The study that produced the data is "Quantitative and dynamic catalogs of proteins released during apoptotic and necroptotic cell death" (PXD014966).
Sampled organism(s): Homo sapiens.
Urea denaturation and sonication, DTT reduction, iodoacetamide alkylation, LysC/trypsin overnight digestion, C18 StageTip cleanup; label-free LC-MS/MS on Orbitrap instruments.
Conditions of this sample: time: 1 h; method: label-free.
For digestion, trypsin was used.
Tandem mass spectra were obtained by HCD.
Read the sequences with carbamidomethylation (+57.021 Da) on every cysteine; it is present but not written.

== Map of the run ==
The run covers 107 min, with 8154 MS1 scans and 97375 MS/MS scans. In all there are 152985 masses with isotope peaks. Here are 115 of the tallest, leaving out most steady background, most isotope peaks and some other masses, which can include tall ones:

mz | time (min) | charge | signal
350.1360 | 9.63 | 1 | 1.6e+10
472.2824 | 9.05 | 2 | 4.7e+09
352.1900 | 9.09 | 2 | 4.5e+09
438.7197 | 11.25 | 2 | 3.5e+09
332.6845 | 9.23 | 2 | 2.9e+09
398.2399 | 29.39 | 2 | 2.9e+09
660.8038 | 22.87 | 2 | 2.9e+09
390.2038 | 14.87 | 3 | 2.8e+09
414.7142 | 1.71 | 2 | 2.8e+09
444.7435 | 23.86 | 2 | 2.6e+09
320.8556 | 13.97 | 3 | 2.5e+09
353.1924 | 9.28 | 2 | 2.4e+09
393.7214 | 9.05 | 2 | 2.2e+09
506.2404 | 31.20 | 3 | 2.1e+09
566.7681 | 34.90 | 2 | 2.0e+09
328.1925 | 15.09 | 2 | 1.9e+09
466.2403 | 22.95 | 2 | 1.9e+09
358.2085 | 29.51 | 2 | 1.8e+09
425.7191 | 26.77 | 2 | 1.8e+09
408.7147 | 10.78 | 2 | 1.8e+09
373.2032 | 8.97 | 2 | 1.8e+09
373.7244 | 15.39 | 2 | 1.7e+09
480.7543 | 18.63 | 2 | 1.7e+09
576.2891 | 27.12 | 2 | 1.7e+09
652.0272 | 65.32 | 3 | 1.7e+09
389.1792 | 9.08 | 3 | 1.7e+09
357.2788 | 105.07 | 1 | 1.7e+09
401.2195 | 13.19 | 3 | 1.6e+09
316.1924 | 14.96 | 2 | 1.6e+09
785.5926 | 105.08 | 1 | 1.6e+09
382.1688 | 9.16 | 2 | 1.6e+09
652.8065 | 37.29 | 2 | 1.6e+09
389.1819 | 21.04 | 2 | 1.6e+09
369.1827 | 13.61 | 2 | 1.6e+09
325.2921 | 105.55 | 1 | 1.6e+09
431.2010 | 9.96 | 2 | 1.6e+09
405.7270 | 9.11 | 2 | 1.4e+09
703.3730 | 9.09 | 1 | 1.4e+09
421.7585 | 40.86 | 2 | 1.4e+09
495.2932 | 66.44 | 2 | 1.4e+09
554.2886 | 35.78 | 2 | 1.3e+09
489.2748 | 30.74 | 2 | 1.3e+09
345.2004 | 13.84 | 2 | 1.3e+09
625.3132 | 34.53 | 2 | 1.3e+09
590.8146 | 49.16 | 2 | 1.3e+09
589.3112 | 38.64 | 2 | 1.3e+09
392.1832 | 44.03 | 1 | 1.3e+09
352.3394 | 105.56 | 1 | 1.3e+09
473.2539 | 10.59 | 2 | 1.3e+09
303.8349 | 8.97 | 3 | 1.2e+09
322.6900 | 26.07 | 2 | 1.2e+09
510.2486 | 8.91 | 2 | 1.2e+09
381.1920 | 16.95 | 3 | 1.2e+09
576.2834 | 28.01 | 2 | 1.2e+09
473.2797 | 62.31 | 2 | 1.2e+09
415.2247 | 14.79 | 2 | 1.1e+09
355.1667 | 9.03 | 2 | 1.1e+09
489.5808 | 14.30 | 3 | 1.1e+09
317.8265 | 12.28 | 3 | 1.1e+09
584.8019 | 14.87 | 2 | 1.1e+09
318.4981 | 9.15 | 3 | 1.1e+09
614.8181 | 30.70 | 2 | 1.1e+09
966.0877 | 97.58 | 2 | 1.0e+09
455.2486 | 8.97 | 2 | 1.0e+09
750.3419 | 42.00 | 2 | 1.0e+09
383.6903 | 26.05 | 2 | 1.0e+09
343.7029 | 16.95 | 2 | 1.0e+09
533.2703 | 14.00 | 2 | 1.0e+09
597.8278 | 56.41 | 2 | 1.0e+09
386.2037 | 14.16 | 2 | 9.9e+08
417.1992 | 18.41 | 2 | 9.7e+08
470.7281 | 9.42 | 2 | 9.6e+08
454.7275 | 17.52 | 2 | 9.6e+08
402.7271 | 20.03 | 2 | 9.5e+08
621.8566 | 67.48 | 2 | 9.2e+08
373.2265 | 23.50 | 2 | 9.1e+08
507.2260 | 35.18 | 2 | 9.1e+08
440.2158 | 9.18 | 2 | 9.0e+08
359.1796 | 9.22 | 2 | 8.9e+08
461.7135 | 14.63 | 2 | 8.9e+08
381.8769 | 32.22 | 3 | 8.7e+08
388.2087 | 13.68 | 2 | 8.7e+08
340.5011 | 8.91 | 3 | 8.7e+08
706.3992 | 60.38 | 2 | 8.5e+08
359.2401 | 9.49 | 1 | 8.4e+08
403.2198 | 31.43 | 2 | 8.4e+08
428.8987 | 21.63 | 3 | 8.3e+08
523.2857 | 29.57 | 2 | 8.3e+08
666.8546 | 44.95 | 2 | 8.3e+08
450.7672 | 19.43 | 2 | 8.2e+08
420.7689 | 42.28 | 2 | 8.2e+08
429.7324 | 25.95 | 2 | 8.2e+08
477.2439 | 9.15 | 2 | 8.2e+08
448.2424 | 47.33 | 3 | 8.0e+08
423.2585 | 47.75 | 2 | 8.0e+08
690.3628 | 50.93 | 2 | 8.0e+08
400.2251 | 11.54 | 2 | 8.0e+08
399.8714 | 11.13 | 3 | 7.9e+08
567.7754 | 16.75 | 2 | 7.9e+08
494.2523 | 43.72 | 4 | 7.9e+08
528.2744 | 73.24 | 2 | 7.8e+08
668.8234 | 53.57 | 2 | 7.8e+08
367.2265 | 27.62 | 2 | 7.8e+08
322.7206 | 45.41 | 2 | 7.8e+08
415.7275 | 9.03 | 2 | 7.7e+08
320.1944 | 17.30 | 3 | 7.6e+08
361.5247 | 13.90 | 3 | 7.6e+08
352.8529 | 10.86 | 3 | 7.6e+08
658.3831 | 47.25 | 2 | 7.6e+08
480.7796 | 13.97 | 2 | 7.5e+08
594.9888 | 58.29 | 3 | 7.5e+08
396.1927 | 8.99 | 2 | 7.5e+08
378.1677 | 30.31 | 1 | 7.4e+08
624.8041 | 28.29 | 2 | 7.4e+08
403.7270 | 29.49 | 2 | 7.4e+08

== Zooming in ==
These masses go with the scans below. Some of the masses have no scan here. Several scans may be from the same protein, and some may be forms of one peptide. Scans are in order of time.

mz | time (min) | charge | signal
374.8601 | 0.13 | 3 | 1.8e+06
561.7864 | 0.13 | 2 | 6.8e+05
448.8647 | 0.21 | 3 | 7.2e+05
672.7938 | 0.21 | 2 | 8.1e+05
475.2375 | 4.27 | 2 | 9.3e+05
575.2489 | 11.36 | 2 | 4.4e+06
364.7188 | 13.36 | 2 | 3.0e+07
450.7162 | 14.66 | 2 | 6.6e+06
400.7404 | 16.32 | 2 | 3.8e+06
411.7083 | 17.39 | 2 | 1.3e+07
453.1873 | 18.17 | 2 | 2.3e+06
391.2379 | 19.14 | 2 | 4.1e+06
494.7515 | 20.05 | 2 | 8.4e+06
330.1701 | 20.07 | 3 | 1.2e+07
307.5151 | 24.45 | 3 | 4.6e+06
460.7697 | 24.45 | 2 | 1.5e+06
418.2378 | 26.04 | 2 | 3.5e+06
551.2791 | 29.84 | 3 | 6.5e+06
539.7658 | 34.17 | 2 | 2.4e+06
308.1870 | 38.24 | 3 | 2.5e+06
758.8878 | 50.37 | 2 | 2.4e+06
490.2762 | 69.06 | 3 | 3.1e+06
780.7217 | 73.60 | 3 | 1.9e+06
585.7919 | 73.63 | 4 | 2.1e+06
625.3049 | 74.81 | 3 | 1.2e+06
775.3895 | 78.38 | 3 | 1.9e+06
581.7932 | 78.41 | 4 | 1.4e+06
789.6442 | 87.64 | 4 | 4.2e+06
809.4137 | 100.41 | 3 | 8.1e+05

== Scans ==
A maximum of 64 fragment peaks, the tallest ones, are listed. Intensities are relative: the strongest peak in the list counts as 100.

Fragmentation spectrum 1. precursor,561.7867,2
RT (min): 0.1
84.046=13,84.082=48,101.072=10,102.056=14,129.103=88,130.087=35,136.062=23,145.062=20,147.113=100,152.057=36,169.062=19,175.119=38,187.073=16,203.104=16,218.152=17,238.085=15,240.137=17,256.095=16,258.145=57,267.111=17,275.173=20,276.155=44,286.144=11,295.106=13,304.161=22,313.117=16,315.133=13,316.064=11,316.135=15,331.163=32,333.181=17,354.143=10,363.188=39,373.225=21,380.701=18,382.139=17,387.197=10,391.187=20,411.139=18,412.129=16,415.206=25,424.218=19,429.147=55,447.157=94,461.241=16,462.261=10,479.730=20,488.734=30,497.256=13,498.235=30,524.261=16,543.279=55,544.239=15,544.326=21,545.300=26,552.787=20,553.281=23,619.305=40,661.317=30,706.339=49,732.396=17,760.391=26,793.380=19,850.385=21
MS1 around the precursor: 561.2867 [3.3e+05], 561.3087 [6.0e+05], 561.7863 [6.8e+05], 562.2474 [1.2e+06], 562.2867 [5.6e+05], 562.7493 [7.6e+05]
Assignment: RTHEHVSEK
Posterior probability: 0.98
Source protein: Isoform 5 of Calpastatin (CAST, P20810-5)
Ion assignments: 147.113 -> y(1) | 129.103 -> y(1)-H2O | 258.145 -> y(2)-H2O | 84.082 -> immonium K-NH3 | 276.155 -> y(2) | 363.188 -> y(3) | 130.087 -> y(1)-NH3 | 331.163 -> b(5)²⁺ | 661.317 -> b(5) | 488.734 -> b(8)²⁺ | 760.391 -> b(6) | 415.206 -> b(7)-H2O²⁺ | 553.281 -> precursor-NH3²⁺ | 479.730 -> b(8)-H2O²⁺ | 552.787 -> precursor-H2O²⁺ | 424.218 -> b(7)²⁺ | 380.701 -> b(6)²⁺ | 732.396 -> a(6) | 524.261 -> b(4) | 102.056 -> immonium E | 84.046 -> immonium E-H2O | 462.261 -> y(4)

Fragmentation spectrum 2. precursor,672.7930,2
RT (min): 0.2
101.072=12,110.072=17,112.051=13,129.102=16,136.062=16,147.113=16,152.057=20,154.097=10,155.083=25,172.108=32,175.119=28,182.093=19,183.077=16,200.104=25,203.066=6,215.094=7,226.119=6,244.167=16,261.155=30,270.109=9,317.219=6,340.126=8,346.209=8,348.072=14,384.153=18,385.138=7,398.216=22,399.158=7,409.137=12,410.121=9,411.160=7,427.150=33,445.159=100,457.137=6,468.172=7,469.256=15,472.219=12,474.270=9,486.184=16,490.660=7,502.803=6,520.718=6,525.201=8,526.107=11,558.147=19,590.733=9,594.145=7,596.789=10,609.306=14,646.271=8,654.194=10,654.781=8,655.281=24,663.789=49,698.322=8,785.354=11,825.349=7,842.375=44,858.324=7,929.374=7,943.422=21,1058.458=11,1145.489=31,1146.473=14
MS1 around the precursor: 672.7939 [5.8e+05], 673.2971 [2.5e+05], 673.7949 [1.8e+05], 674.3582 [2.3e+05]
Assignment: QASDTGSNDAHNK
Posterior probability: 0.99
Source protein: Isoform 5 of Calpastatin (CAST, P20810-5) (or a close relative)
Ion assignments: 663.789 -> precursor-H2O²⁺ | 842.375 -> y(8) | 172.108 -> a(2) | 1145.489 -> y(11) | 261.155 -> y(2) | 200.104 -> b(2) | 398.216 -> y(3) | 943.422 -> y(9) | 182.093 -> b(2)-H2O | 384.153 -> b(4)-H2O | 110.072 -> immonium H | 147.113 -> y(1) | 129.102 -> y(1)-H2O | 183.077 -> b(2)-NH3 | 486.184 -> b(5)-NH3 | 469.256 -> y(4) | 101.072 -> a(1) | 472.219 -> y(9)²⁺ | 1058.458 -> y(10) | 785.354 -> y(7) | 270.109 -> b(3)-NH3 | 590.733 -> b(12)-H2O²⁺ | 698.322 -> y(6) | 929.374 -> b(10)-H2O | 858.324 -> b(9)-H2O | 825.349 -> y(8)-NH3 | 385.138 -> b(4)-NH3 | 520.718 -> y(10)-H2O²⁺ | 203.066 -> int SD

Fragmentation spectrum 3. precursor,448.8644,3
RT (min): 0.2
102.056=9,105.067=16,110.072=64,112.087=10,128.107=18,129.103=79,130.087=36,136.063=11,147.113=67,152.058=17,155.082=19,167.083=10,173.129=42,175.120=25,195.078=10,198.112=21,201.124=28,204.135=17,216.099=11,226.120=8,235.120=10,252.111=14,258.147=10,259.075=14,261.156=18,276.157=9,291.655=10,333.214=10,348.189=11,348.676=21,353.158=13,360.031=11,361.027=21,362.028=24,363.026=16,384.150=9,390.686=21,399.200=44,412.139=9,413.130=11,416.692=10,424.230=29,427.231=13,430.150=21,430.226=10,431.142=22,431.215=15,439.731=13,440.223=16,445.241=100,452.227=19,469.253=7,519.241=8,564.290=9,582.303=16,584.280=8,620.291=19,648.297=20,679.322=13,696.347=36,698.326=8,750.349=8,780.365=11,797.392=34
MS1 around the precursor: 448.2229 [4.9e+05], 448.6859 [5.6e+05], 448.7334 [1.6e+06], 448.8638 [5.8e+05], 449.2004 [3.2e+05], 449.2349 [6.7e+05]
Same neutral mass as scan 2, at another charge and at about the same time. Recurring here: scan 2's y(1), y(2), y(4) and y(6).
Assignment: QASDTGSNDAHNK
Posterior probability: 0.90
Source protein: Isoform 5 of Calpastatin (CAST, P20810-5) (or a close relative)
Ion assignments: 129.103 -> y(1)-H2O | 147.113 -> y(1) | 110.072 -> immonium H | 130.087 -> y(1)-NH3 | 452.227 -> y(4)-NH3 | 261.156 -> y(2) | 384.150 -> b(4)-H2O | 584.280 -> y(5) | 698.326 -> y(6) | 469.253 -> y(4)
Probable co-eluting peptide: VTNHPSNK (2+), giving 201.124 -> b(2) | 348.189 -> y(3) | 445.241 -> y(4) | 582.303 -> y(5) | 696.347 -> y(6) | 797.392 -> y(7)

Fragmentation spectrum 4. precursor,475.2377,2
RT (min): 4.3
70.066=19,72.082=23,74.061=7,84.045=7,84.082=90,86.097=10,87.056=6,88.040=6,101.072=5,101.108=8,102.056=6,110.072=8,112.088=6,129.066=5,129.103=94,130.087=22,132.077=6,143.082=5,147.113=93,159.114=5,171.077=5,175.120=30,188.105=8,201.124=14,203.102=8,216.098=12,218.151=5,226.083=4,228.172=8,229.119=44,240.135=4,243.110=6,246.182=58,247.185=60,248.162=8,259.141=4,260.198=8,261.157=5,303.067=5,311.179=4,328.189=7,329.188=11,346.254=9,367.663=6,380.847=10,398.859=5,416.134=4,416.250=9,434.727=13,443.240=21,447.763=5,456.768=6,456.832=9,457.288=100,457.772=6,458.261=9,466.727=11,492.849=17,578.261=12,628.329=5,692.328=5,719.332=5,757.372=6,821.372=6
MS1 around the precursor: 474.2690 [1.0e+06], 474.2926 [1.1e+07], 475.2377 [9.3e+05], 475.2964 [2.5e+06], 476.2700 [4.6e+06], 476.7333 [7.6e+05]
Assignment: KEEM[Oxidation]PATK
Posterior probability: 0.99
Source protein: Nuclear pore complex protein Nup153 (NUP153, P49790)
Ion assignments: 129.103 -> y(1)-H2O | 147.113 -> y(1) | 84.082 -> immonium K-NH3 | 130.087 -> y(1)-NH3 | 443.240 -> precursor-CH4SO²⁺ | 70.066 -> immonium P | 466.727 -> precursor-NH3²⁺ | 416.250 -> y(4) | 101.108 -> a(1) | 248.162 -> y(2) | 74.061 -> immonium T | 84.045 -> immonium E-H2O | 821.372 -> y(7) | 757.372 -> y(7)-CH4SO | 102.056 -> immonium E | 692.328 -> y(6) | 628.329 -> y(6)-CH4SO | 240.135 -> b(2)-H2O

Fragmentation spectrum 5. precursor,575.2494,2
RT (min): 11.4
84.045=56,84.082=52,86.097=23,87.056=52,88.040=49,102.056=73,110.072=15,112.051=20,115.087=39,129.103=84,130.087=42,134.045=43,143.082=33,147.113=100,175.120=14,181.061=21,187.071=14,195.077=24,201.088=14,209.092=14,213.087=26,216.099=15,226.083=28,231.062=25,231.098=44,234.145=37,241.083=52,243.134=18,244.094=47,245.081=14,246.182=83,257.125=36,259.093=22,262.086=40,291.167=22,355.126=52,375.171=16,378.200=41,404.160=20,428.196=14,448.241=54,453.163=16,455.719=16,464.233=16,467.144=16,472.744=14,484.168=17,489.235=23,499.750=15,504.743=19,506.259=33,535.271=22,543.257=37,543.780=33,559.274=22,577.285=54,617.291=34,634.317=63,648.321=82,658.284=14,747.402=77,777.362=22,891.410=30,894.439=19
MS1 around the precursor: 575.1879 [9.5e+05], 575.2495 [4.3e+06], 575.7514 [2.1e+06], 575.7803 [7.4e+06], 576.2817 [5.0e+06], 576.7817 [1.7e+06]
Assignment: EENEAESDVK
Posterior probability: 0.99
Source protein: DNA primase small subunit (PRIM1, P49642)
Ion assignments: 147.113 -> y(1) | 129.103 -> y(1)-H2O | 246.182 -> y(2) | 648.321 -> y(6) | 102.056 -> a(1) | 84.045 -> immonium E-H2O | 577.285 -> y(5) | 448.241 -> y(4) | 87.056 -> immonium N | 84.082 -> immonium K-NH3 | 355.126 -> b(3)-H2O | 241.083 -> b(2)-H2O | 88.040 -> immonium D | 231.098 -> a(2) | 130.087 -> y(1)-NH3 | 891.410 -> y(8) | 259.093 -> b(2) | 559.274 -> y(5)-H2O | 777.362 -> y(7) | 484.168 -> b(4)-H2O
Probable co-eluting peptide: AANM[Oxidation]LQQSGSK (2+), giving 143.082 -> b(2) | 234.145 -> y(2) | 257.125 -> b(3) | 291.167 -> y(3) | 378.200 -> y(4) | 404.160 -> b(4) | 506.259 -> y(5) | 634.317 -> y(6) | 747.402 -> y(7) | 894.439 -> y(8)

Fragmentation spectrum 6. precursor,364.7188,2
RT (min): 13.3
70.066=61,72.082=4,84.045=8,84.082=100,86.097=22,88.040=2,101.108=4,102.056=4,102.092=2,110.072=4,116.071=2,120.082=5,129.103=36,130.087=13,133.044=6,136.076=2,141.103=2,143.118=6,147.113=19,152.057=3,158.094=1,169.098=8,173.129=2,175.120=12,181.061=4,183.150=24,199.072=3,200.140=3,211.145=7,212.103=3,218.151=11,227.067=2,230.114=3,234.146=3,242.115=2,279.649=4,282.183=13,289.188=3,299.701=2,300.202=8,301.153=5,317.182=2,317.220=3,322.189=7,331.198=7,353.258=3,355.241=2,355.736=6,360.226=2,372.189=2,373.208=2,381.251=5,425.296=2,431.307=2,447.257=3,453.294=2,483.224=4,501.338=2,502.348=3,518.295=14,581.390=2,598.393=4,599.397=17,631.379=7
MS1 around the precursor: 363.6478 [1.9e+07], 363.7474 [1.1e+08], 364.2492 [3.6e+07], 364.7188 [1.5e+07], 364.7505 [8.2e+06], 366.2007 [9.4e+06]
Assignment: PLASAAAK
Posterior probability: 0.99
Source protein: Transportin-3 (TNPO3, Q9Y5L0)
Ion assignments: 84.082 -> immonium K-NH3 | 70.066 -> immonium P | 129.103 -> y(1)-H2O | 183.150 -> a(2) | 86.097 -> immonium L/I | 147.113 -> y(1) | 518.295 -> y(6) | 130.087 -> y(1)-NH3 | 282.183 -> b(3) | 218.151 -> y(2) | 211.145 -> b(2) | 631.379 -> y(7) | 301.153 -> int ASAA | 101.108 -> immonium K | 447.257 -> y(5) | 230.114 -> int ASA | 289.188 -> y(3) | 200.140 -> y(2)-H2O | 212.103 -> int ASA-H2O | 360.226 -> y(4)

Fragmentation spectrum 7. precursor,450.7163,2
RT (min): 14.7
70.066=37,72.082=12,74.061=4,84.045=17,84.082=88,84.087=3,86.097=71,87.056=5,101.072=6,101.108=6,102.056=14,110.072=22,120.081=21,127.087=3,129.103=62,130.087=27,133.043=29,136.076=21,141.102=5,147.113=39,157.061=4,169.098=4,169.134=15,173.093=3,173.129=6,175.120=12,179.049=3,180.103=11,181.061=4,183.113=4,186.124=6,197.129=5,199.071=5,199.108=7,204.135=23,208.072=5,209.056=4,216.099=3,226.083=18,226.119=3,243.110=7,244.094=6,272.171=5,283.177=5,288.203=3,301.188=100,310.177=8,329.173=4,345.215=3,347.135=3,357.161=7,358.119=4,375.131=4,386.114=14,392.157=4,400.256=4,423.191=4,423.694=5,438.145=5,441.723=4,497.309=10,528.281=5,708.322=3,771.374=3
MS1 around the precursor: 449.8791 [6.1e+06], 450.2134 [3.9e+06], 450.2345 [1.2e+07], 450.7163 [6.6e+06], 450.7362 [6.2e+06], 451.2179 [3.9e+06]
Assignment: ENCPVPGK
Posterior probability: 0.99
Source protein: Thymidine kinase, cytosolic (TK1, P04183)
Ion assignments: 301.188 -> y(3) | 84.082 -> immonium K-NH3 | 129.103 -> y(1)-H2O | 147.113 -> y(1) | 70.066 -> immonium P | 133.043 -> immonium C(cam) | 130.087 -> y(1)-NH3 | 204.135 -> y(2) | 226.083 -> b(2)-H2O | 84.045 -> immonium E-H2O | 102.056 -> a(1) | 386.114 -> b(3)-H2O | 72.082 -> immonium V | 497.309 -> y(5) | 357.161 -> int CPV | 186.124 -> y(2)-H2O | 244.094 -> b(2) | 101.108 -> immonium K | 283.177 -> y(3)-H2O | 87.056 -> immonium N | 400.256 -> y(4) | 329.173 -> y(6)²⁺ | 216.099 -> a(2)

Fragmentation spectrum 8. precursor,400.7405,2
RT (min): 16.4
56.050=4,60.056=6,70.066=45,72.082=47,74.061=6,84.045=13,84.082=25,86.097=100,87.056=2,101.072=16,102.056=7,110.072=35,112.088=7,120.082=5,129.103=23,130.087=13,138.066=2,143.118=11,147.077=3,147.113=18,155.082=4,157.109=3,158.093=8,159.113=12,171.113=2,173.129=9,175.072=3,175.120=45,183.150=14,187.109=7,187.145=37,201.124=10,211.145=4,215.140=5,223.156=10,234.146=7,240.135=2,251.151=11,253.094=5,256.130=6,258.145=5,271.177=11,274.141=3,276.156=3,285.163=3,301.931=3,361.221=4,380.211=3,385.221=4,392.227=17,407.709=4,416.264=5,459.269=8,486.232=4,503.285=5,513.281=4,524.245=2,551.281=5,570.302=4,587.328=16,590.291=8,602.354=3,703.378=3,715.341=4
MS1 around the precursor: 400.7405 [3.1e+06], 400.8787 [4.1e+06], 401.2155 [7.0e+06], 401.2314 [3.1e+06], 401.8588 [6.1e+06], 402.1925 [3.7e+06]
Assignment: no reliable match

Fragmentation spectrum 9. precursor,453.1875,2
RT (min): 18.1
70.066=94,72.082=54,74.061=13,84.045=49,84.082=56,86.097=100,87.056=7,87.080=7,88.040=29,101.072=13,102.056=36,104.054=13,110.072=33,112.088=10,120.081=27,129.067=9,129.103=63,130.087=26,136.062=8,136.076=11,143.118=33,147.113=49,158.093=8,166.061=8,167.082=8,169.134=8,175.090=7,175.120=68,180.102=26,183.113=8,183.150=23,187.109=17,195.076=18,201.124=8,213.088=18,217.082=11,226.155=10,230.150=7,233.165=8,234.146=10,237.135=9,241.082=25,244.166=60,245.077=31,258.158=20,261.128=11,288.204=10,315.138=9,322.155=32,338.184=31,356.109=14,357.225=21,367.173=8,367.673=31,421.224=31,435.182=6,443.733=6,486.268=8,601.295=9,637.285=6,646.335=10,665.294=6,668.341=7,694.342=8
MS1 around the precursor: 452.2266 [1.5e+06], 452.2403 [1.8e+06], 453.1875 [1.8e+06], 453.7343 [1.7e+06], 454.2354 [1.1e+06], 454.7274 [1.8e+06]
Assignment: [Gln->pyro-Glu]-QEDEVM[Oxidation]R
Posterior probability: 0.99
Source protein: Actin-related protein 2/3 complex subunit 3 (ARPC3, O15145)
Ion assignments: 175.120 -> y(1) | 72.082 -> immonium V | 84.045 -> a(1) | 102.056 -> immonium E | 322.155 -> y(2) | 421.224 -> y(3) | 88.040 -> immonium D | 241.082 -> b(2) | 357.225 -> y(3)-CH4SO | 258.158 -> y(2)-CH4SO | 213.088 -> a(2) | 356.109 -> b(3) | 101.072 -> immonium Q | 104.054 -> immonium M | 112.088 -> immonium R-NH3 | 601.295 -> y(5)-CH4SO | 486.268 -> y(4)-CH4SO | 158.093 -> y(1)-NH3 | 665.294 -> y(5)

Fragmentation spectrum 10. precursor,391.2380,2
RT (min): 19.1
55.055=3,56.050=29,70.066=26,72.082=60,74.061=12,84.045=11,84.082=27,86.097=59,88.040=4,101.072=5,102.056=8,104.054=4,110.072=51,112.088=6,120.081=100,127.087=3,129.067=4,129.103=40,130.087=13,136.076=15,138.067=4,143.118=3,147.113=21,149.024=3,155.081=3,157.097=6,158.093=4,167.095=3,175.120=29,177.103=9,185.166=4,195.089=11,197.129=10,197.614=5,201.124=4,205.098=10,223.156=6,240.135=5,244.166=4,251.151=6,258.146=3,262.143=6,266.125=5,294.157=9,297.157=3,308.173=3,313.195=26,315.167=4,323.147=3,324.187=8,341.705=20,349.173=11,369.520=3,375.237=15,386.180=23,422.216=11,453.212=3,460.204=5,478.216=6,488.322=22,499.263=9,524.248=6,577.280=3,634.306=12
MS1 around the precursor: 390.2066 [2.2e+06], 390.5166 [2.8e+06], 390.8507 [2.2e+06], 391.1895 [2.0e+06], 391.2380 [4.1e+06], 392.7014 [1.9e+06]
Assignment: VGHLLSR
Posterior probability: 0.95
Source protein: G-patch domain and KOW motifs-containing protein (GPKOW, Q92917)
Ion assignments: 72.082 -> immonium V | 86.097 -> immonium L/I | 110.072 -> immonium H | 129.103 -> a(2) | 175.120 -> y(1) | 313.195 -> y(5)²⁺ | 488.322 -> y(4) | 341.705 -> y(6)²⁺ | 375.237 -> y(3) | 195.089 -> int GH | 294.157 -> b(3) | 251.151 -> int HL | 157.097 -> b(2) | 223.156 -> int HL-CO | 112.088 -> immonium R-NH3 | 158.093 -> y(1)-NH3 | 201.124 -> int LS | 308.173 -> int GHL | 167.095 -> int GH-CO

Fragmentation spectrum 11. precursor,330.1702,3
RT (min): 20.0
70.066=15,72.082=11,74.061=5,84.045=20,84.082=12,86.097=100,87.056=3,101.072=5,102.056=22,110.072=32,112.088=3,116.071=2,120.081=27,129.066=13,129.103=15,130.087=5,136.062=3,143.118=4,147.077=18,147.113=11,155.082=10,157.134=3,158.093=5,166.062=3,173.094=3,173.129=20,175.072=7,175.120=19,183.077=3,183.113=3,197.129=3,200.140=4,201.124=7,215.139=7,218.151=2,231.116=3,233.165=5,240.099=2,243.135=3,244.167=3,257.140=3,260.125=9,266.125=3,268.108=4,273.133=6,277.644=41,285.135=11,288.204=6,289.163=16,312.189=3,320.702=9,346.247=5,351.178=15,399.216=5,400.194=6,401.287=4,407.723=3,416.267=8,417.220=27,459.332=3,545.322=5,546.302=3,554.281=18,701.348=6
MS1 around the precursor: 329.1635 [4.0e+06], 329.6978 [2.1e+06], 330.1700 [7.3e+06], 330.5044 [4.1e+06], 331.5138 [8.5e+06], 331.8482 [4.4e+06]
Assignment: SSLFHQGGR
Posterior probability: 0.99
Source protein: Nucleoporin Nup43 (NUP43, Q8NFH3)
Ion assignments: 86.097 -> immonium L/I | 277.644 -> y(5)²⁺ | 110.072 -> immonium H | 120.081 -> immonium F | 417.220 -> y(4) | 173.129 -> int SL-CO | 84.045 -> immonium Q-NH3 | 175.120 -> y(1) | 147.077 -> a(2) | 554.281 -> y(5) | 289.163 -> y(3) | 351.178 -> y(6)²⁺ | 285.135 -> int FH | 201.124 -> int SL | 175.072 -> b(2) | 701.348 -> y(6) | 400.194 -> y(4)-NH3 | 101.072 -> immonium Q | 158.093 -> y(1)-NH3 | 257.140 -> int FH-CO | 112.088 -> immonium R-NH3 | 266.125 -> int HQ | 407.723 -> y(7)²⁺ | 183.113 -> int SL-H2O

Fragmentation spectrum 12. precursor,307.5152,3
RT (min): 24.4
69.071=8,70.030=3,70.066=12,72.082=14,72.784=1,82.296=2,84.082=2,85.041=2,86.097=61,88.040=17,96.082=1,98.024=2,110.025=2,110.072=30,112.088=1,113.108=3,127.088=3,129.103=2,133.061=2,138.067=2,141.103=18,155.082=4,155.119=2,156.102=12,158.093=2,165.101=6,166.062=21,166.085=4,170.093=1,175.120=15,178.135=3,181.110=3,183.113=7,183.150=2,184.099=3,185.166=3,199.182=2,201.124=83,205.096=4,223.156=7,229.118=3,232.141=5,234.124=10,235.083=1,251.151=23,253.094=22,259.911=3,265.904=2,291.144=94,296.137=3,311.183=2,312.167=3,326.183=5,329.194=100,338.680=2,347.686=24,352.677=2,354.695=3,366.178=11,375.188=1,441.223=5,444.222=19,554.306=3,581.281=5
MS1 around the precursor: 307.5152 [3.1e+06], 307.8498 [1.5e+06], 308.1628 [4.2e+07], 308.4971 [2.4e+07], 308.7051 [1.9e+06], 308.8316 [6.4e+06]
Assignment: VLGPIHER
Posterior probability: 0.99
Source protein: UDP-N-acetylglucosamine--dolichyl-phosphate N-acetylglucosaminephosphotransferase (DPAGT1, Q9H3H5)
Ion assignments: 86.097 -> immonium L/I | 110.072 -> immonium H | 175.120 -> y(1) | 72.082 -> immonium V | 70.066 -> immonium P | 441.223 -> y(3) | 326.183 -> y(5)²⁺ | 354.695 -> y(6)²⁺ | 554.306 -> y(4) | 185.166 -> a(2) | 158.093 -> y(1)-NH3 | 112.088 -> immonium R-NH3

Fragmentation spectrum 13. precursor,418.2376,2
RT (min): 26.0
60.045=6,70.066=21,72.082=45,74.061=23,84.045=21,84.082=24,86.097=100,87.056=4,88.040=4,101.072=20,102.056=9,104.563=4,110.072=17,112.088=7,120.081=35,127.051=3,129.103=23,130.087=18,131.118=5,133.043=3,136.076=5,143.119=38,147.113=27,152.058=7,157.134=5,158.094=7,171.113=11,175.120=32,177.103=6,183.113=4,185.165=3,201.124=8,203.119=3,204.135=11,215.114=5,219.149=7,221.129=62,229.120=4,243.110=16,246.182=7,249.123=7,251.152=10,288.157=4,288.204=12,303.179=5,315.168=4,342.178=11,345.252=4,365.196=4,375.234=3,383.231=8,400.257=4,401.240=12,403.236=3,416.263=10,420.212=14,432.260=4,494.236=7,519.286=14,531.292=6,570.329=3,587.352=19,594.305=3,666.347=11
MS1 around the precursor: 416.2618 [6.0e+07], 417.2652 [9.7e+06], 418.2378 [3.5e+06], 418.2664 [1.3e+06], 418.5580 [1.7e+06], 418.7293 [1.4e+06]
Assignment: none found

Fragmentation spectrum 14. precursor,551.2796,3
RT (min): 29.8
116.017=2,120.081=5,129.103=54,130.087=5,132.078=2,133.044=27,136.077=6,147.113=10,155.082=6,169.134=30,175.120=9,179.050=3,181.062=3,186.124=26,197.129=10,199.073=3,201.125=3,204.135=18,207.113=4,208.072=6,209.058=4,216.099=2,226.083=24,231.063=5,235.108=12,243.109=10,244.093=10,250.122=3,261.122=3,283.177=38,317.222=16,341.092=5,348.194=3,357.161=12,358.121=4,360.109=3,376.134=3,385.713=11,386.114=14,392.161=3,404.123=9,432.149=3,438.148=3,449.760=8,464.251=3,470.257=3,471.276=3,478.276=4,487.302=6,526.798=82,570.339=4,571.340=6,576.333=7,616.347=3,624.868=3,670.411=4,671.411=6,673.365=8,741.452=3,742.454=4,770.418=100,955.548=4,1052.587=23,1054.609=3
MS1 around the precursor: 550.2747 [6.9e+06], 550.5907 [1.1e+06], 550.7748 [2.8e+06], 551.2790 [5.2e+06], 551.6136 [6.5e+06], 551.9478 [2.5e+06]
Assignment: ENCPVPGKPGEAVAAR
Posterior probability: 0.99
Source protein: Thymidine kinase, cytosolic (TK1, P04183)
Ion assignments: 770.418 -> y(8) | 526.798 -> y(11)²⁺ | 283.177 -> int PGK | 169.134 -> int PV-CO | 133.044 -> immonium C(cam) | 186.124 -> int GK | 226.083 -> b(2)-H2O | 1052.587 -> y(11) | 386.114 -> b(3)-H2O | 357.161 -> int CPV | 385.713 -> y(8)²⁺ | 197.129 -> int PV | 244.093 -> b(2) | 175.120 -> y(1) | 404.123 -> b(3) | 673.365 -> y(7) | 449.760 -> y(9)²⁺ | 576.333 -> y(12)²⁺ | 487.302 -> y(5) | 155.082 -> int PG | 478.276 -> y(10)²⁺ | 616.347 -> y(6) | 376.134 -> a(3) | 216.099 -> a(2)

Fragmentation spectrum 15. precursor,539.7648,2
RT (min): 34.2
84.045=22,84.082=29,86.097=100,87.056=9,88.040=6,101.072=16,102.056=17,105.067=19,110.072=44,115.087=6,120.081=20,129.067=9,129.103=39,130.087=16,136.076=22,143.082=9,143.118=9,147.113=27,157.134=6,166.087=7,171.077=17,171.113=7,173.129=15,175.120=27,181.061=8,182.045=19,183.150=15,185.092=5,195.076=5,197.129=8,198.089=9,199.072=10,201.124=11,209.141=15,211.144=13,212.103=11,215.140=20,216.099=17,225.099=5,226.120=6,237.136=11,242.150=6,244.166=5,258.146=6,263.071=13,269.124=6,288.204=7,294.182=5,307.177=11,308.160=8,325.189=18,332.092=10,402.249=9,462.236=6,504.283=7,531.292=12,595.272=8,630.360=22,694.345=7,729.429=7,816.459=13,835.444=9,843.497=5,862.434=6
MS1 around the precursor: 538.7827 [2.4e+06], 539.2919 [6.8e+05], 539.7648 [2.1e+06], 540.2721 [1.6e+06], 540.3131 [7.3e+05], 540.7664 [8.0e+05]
Assignment: DM[Oxidation]SVVEGGLR
Posterior probability: 0.99
Source protein: Superkiller complex protein 2 (SKIC2, Q15477)
Ion assignments: 86.097 -> immonium L/I | 175.120 -> y(1) | 630.360 -> y(6) | 84.045 -> immonium E-H2O | 102.056 -> immonium E | 816.459 -> y(8) | 263.071 -> b(2) | 531.292 -> y(5) | 199.072 -> b(2)-CH4SO | 332.092 -> b(3)-H2O | 402.249 -> y(4) | 729.429 -> y(7) | 288.204 -> y(2) | 88.040 -> a(1)

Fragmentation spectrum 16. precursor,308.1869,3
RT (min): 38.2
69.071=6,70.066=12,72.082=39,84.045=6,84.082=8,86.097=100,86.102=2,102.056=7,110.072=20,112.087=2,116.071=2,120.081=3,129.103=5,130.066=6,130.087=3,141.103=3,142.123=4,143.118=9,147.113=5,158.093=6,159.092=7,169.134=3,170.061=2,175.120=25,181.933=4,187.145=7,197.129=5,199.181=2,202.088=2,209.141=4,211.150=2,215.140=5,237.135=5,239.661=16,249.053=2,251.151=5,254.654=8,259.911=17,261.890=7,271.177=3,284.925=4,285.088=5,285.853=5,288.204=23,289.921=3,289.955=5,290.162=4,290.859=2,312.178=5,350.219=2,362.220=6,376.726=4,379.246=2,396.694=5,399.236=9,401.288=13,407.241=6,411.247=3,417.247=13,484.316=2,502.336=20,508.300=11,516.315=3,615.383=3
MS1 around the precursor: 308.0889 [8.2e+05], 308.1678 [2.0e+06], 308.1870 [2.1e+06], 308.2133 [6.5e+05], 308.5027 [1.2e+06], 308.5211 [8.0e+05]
Assignment: GLHVVEIR
Posterior probability: 0.99
Source protein: Small ribosomal subunit protein uS5m (MRPS5, P82675)
Ion assignments: 86.097 -> immonium L/I | 72.082 -> immonium V | 175.120 -> y(1) | 288.204 -> y(2) | 110.072 -> immonium H | 417.247 -> y(3) | 399.236 -> y(3)-H2O | 143.118 -> a(2) | 102.056 -> immonium E | 158.093 -> y(1)-NH3 | 407.241 -> b(4) | 84.045 -> immonium E-H2O | 251.151 -> int LH | 237.135 -> int HV | 209.141 -> int HV-CO | 376.726 -> y(6)²⁺ | 290.162 -> b(3)-H2O | 271.177 -> y(2)-NH3 | 516.315 -> y(4) | 615.383 -> y(5) | 379.246 -> a(4) | 112.087 -> immonium R-NH3 | 350.219 -> int LHV

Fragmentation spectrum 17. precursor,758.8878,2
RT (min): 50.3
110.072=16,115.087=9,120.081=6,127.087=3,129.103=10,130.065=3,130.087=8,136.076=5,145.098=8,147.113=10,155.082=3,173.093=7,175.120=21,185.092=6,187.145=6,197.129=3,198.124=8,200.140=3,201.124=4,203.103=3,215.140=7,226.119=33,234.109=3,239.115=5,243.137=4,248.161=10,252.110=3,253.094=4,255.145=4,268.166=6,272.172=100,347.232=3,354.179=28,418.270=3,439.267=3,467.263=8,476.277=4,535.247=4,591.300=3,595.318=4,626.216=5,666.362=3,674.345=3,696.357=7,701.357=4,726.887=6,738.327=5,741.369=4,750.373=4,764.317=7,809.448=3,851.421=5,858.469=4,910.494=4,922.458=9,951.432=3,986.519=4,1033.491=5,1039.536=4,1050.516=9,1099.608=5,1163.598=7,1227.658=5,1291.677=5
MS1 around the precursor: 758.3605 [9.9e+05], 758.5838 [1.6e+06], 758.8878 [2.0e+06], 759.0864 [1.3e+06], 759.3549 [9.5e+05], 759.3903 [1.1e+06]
Assignment: PQQIQALM[Oxidation]DEVTK
Posterior probability: 0.99
Source protein: Methionine--tRNA ligase, cytoplasmic (MARS1, P56192)
Ion assignments: 226.119 -> b(2) | 354.179 -> b(3) | 147.113 -> y(1) | 129.103 -> y(1)-H2O | 248.161 -> y(2) | 1050.516 -> y(9) | 922.458 -> y(8) | 198.124 -> a(2) | 467.263 -> b(4) | 130.087 -> y(1)-NH3 | 1163.598 -> y(10) | 726.887 -> precursor-CH4SO²⁺ | 1033.491 -> y(9)-NH3 | 851.421 -> y(7) | 1227.658 -> y(11)-CH4SO | 1099.608 -> y(10)-CH4SO | 595.318 -> b(5) | 986.519 -> y(9)-CH4SO | 476.277 -> y(4) | 750.373 -> precursor-NH3²⁺ | 701.357 -> y(12)-H2O²⁺ | 591.300 -> y(5) | 439.267 -> a(4) | 666.362 -> b(6) | 347.232 -> y(3)

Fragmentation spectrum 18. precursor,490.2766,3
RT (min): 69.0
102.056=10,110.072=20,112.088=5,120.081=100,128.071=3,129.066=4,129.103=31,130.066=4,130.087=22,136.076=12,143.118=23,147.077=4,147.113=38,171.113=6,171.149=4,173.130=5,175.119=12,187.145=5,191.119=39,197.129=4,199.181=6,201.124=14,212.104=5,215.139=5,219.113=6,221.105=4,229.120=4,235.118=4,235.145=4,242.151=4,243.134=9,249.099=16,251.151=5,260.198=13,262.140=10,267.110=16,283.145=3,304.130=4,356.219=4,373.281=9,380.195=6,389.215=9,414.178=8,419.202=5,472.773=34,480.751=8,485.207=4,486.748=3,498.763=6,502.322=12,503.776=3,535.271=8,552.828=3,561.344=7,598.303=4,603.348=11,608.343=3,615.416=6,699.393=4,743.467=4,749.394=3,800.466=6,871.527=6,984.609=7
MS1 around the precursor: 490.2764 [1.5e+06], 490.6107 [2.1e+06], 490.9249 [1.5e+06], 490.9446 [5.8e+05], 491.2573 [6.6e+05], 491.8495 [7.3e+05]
Assignment: AFEHLQQLELIK
Posterior probability: 0.99
Source protein: Origin recognition complex subunit 4 (ORC4, O43929)
Ion assignments: 120.081 -> immonium F | 191.119 -> a(2) | 147.113 -> y(1) | 129.103 -> y(1)-H2O | 130.087 -> y(1)-NH3 | 110.072 -> immonium H | 249.099 -> int EH-H2O | 267.110 -> int EH | 260.198 -> y(2) | 502.322 -> y(4) | 102.056 -> immonium E | 243.134 -> int LE | 373.281 -> y(3) | 414.178 -> int FEH | 984.609 -> y(8) | 561.344 -> y(9)²⁺ | 615.416 -> y(5) | 219.113 -> b(2) | 871.527 -> y(7) | 380.195 -> int EHL | 419.202 -> b(7)-NH3²⁺ | 215.139 -> int LE-CO | 187.145 -> y(3)²⁺ | 251.151 -> int HL | 356.219 -> int LEL | 699.393 -> y(11)²⁺ | 743.467 -> y(6) | 598.303 -> b(5) | 242.151 -> int LQ | 552.828 -> y(9)-NH3²⁺

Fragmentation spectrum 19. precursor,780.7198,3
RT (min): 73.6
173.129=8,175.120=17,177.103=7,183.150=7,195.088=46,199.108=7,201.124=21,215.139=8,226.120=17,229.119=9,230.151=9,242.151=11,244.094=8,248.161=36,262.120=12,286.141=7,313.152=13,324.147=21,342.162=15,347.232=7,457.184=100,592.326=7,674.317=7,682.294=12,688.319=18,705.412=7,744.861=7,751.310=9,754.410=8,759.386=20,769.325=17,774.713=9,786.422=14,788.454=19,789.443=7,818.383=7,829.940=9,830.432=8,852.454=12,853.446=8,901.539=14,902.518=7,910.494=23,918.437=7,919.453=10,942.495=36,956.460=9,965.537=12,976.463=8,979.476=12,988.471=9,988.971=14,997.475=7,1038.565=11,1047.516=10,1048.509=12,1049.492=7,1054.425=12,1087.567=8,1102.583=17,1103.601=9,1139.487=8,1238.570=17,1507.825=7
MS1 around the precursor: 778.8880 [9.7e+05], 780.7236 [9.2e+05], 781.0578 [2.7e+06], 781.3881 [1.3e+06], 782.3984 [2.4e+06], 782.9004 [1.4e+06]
Assignment: HGFDPQSPLCVHIM[Oxidation]LSGTVTK
Posterior probability: 0.99
Source protein: Protein CREG1 (CREG1, O75629)
Ion assignments: 457.184 -> b(4) | 195.088 -> b(2) | 942.495 -> y(17)²⁺ | 248.161 -> y(2) | 910.494 -> y(17)-CH4SO²⁺ | 324.147 -> b(3)-H2O | 201.124 -> int LS | 759.386 -> precursor-CH4SO³⁺ | 788.454 -> y(8)-CH4SO | 688.319 -> b(12)²⁺ | 769.325 -> b(7) | 1238.570 -> b(11) | 1102.583 -> y(10) | 226.120 -> int PQ | 342.162 -> b(3) | 786.422 -> y(14)²⁺ | 901.539 -> y(9)-CH4SO | 988.971 -> b(18)-NH3²⁺ | 313.152 -> int PQS | 979.476 -> b(9) | 852.454 -> y(8) | 965.537 -> y(9) | 682.294 -> b(6) | 988.471 -> b(18)-H2O²⁺ | 829.940 -> y(15)²⁺ | 230.151 -> y(2)-H2O | 774.713 -> precursor-H2O³⁺ | 751.310 -> b(7)-H2O | 1139.487 -> b(10) | 173.129 -> int LS-CO | 818.383 -> b(14)²⁺ | 592.326 -> y(6) | 705.412 -> y(7) | 918.437 -> b(16)²⁺ | 997.475 -> b(18)²⁺ | 347.232 -> y(3) | 744.861 -> b(13)²⁺

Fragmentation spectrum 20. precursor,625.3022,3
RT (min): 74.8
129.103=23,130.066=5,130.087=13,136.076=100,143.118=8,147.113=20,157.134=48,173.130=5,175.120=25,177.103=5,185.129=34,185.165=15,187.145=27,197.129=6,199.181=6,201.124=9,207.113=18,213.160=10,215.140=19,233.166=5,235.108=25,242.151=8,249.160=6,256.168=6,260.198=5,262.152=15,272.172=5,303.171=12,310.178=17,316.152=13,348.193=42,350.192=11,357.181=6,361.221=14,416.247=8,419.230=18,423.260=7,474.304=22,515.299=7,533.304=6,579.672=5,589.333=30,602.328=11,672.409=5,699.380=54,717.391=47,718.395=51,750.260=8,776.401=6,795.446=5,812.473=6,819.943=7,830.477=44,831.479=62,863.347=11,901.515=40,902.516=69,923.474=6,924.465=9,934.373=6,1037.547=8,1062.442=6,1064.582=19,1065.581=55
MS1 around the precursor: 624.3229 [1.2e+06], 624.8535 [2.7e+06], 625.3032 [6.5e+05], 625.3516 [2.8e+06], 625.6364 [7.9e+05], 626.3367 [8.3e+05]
Assignment: ALASPEQLAQLPSSGVPR, carrying an iron(III) ion in place of three protons (+52.911 Da) at an undetermined site
Posterior probability: 0.90
Source protein: TSC22 domain family protein 4 (TSC22D4, Q9Y3Q8)
Ion assignments: 699.380 -> y(7) | 157.134 -> a(2) | 185.129 -> b(2) | 175.120 -> y(1) | 350.192 -> y(7)²⁺ | 602.328 -> y(6) | 863.347 -> b(8) | 750.260 -> b(7) | 515.299 -> y(5) | 812.473 -> y(8) | 1062.442 -> b(10) | 934.373 -> b(9) | 256.168 -> b(3) | 795.446 -> y(8)-NH3 | 272.172 -> y(2)

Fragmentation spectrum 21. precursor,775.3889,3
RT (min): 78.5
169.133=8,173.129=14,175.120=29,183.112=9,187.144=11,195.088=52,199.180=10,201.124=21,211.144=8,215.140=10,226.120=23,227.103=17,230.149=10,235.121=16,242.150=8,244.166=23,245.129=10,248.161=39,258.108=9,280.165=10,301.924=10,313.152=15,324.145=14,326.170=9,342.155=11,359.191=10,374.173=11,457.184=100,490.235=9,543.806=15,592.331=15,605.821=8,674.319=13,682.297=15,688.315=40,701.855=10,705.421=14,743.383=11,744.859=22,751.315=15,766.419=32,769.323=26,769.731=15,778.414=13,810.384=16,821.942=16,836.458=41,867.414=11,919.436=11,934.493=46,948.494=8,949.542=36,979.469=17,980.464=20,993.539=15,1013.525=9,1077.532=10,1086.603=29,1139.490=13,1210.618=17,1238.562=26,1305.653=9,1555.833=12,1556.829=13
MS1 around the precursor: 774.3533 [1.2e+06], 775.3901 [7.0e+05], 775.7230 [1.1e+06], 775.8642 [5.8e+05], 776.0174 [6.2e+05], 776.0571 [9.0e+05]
Against scan 19, this peptide measures about 15.99 Da lighter. Shared peaks include that scan's b(9), b(10), b(11), b(12)²⁺, b(13)²⁺, y(2), y(6) and y(7). Moved by the same mass, divided by the ion's charge: that scan's b(14)²⁺ to 810.384, y(8) to 836.458, y(9) to 949.542, y(10) to 1086.603, y(14)²⁺ to 778.414.
Assignment: HGFDPQSPLCVHIMLSGTVTK
Posterior probability: 0.99
Source protein: Protein CREG1 (CREG1, O75629)
Ion assignments: 457.184 -> b(4) | 195.088 -> b(2) | 934.493 -> y(17)²⁺ | 836.458 -> y(8) | 688.315 -> b(12)²⁺ | 248.161 -> y(2) | 949.542 -> y(9) | 1086.603 -> y(10) | 769.323 -> b(7) | 1238.562 -> b(11) | 226.120 -> int PQ | 744.859 -> b(13)²⁺ | 201.124 -> int LS | 980.464 -> b(18)-H2O²⁺ | 979.469 -> b(9) | 821.942 -> y(15)²⁺ | 810.384 -> b(14)²⁺ | 543.806 -> y(10)²⁺ | 313.152 -> int PQS | 682.297 -> b(6) | 592.331 -> y(6) | 751.315 -> b(7)-H2O | 705.421 -> y(7) | 324.145 -> b(3)-H2O | 173.129 -> int LS-CO | 1556.829 -> y(14)+i | 1139.490 -> b(10) | 778.414 -> y(14)²⁺ | 1555.833 -> y(14) | 342.155 -> b(3) | 230.149 -> y(2)-H2O | 359.191 -> int LSGT | 183.112 -> int LS-H2O | 490.235 -> b(9)²⁺ | 211.144 -> int PL

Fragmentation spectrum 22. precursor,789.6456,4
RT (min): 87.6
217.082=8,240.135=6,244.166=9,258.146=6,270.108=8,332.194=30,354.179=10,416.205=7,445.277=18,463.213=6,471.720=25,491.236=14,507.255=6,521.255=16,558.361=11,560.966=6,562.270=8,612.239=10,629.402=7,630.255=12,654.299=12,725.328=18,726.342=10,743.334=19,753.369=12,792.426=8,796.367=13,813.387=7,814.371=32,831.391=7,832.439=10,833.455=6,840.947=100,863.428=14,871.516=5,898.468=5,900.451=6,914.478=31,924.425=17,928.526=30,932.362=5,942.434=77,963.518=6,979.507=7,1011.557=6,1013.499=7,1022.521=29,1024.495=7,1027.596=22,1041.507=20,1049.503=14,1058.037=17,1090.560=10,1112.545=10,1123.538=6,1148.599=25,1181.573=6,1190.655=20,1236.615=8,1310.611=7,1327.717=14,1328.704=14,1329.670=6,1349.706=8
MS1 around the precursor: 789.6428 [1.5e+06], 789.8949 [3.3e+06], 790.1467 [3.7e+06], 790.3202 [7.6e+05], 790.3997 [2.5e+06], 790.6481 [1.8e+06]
Assignment: ETFHDIAQVASEFPGAQHYVGGNAALIGQK
Posterior probability: 0.99
Source protein: ADP-dependent glucokinase (ADPGK, Q9BRR6)
Ion assignments: 840.947 -> y(17)²⁺ | 942.434 -> b(8) | 814.371 -> b(7) | 914.478 -> y(18)²⁺ | 332.194 -> y(3) | 928.526 -> y(10) | 1022.521 -> y(20)²⁺ | 471.720 -> b(8)²⁺ | 1027.596 -> y(11) | 1041.507 -> b(9) | 1190.655 -> y(12) | 743.334 -> b(6) | 445.277 -> y(4) | 725.328 -> b(6)-H2O | 1058.037 -> y(21)²⁺ | 924.425 -> b(8)-H2O | 521.255 -> b(9)²⁺ | 1327.717 -> y(13) | 491.236 -> int PGAQH | 796.367 -> b(7)-H2O | 654.299 -> int PGAQHY | 630.255 -> b(5) | 558.361 -> y(5) | 354.179 -> int PGAQ | 1112.545 -> b(10) | 832.439 -> y(17)-NH3²⁺ | 612.239 -> b(5)-H2O | 792.426 -> y(16)²⁺ | 217.082 -> int SE | 629.402 -> y(6) | 1013.499 -> y(20)-H2O²⁺ | 1310.611 -> b(12)-H2O | 560.966 -> y(17)³⁺ | 258.146 -> y(2)-NH3 | 463.213 -> b(8)-NH3²⁺ | 1181.573 -> b(11)-H2O

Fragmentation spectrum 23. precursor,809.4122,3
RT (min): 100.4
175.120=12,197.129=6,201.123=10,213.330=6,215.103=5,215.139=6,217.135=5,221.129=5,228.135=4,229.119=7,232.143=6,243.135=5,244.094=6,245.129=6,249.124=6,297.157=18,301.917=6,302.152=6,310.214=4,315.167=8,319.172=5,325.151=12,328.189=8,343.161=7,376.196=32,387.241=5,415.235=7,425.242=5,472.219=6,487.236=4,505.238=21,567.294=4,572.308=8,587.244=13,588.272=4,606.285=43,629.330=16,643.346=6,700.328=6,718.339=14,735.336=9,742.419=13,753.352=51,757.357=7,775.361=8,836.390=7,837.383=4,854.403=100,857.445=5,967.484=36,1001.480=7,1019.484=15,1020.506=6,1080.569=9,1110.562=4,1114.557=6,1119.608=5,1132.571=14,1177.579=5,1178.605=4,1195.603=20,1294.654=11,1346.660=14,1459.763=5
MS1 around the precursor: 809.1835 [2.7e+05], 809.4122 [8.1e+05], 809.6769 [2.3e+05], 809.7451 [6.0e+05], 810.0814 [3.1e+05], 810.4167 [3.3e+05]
Assignment: EGGVFDLGPFIVDLITFTEGSGR
Posterior probability: 0.99
Source protein: Interferon regulatory factor 3 (IRF3, Q14653)
Ion assignments: 854.403 -> y(8) | 753.352 -> y(7) | 606.285 -> y(6) | 967.484 -> y(9) | 376.196 -> y(4) | 505.238 -> y(5) | 1195.603 -> y(11) | 1019.484 -> b(10) | 1346.660 -> b(13) | 1132.571 -> b(11) | 718.339 -> b(7) | 587.244 -> b(6)-H2O | 175.120 -> y(1) | 325.151 -> b(4)-H2O | 1294.654 -> y(12) | 201.123 -> int DL-CO | 1080.569 -> y(10) | 735.336 -> y(7)-H2O | 315.167 -> a(4) | 328.189 -> int IVD | 775.361 -> b(8) | 572.308 -> int PFIVD | 229.119 -> int DL | 836.390 -> y(8)-H2O | 343.161 -> b(4) | 1001.480 -> b(10)-H2O | 415.235 -> int LGPF | 757.357 -> b(8)-H2O | 302.152 -> int GPF | 700.328 -> b(7)-H2O | 215.139 -> int IT | 245.129 -> int PF | 472.219 -> b(5)-H2O | 232.143 -> y(2) | 1114.557 -> b(11)-H2O | 197.129 -> int IT-H2O | 244.094 -> b(3) | 249.124 -> int TF | 319.172 -> y(3) | 217.135 -> int PF-CO | 215.103 -> int VD | 1177.579 -> y(11)-H2O | 221.129 -> int TF-CO | 1459.763 -> b(14) | 837.383 -> y(8)-NH3 | 588.272 -> y(6)-H2O

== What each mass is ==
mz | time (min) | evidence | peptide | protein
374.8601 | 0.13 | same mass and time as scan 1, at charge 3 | RTHEHVSEK | CAST
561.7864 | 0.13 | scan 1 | RTHEHVSEK | CAST
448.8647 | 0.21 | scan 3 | QASDTGSNDAHNK | CAST (or a close relative)
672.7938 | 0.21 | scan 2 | QASDTGSNDAHNK | CAST (or a close relative)
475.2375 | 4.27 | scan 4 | KEEM[Oxidation]PATK | NUP153
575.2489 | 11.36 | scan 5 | EENEAESDVK | PRIM1
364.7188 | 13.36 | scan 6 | PLASAAAK | TNPO3
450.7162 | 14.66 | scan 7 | ENCPVPGK | TK1
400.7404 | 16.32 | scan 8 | no label | -
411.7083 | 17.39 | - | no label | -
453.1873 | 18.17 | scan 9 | [Gln->pyro-Glu]-QEDEVM[Oxidation]R | ARPC3
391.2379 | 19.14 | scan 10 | VGHLLSR | GPKOW
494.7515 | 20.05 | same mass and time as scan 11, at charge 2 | SSLFHQGGR | NUP43
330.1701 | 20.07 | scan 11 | SSLFHQGGR | NUP43
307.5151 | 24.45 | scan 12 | VLGPIHER | DPAGT1
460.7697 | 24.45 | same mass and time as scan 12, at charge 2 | VLGPIHER | DPAGT1
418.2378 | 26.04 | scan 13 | no label | -
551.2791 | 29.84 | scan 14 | ENCPVPGKPGEAVAAR | TK1
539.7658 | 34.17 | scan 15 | DM[Oxidation]SVVEGGLR | SKIC2
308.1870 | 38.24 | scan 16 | GLHVVEIR | MRPS5
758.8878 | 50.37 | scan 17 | PQQIQALM[Oxidation]DEVTK | MARS1
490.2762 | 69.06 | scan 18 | AFEHLQQLELIK | ORC4
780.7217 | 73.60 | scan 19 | HGFDPQSPLCVHIM[Oxidation]LSGTVTK | CREG1
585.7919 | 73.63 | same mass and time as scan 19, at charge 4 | HGFDPQSPLCVHIM[Oxidation]LSGTVTK | CREG1
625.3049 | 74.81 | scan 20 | ALASPEQLAQLPSSGVPR + an iron(III) ion in place of three protons (+52.911 Da) (site open) | TSC22D4
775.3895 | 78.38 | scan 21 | HGFDPQSPLCVHIMLSGTVTK | CREG1
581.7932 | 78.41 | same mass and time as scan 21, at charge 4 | HGFDPQSPLCVHIMLSGTVTK | CREG1
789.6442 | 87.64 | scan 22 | ETFHDIAQVASEFPGAQHYVGGNAALIGQK | ADPGK
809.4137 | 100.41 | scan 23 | EGGVFDLGPFIVDLITFTEGSGR | IRF3

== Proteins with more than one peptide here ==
- Scans 1, 2 and 3: 2 peptides of Isoform 5 of Calpastatin (CAST, P20810-5). These scans cover residues 22-30 and 130-142 of its 756 residues. 1 of the peptides could also come from a close relative.
- Scans 7 and 14: 2 peptides of Thymidine kinase, cytosolic (TK1, P04183). These scans cover residues 204-219 of its 234 residues.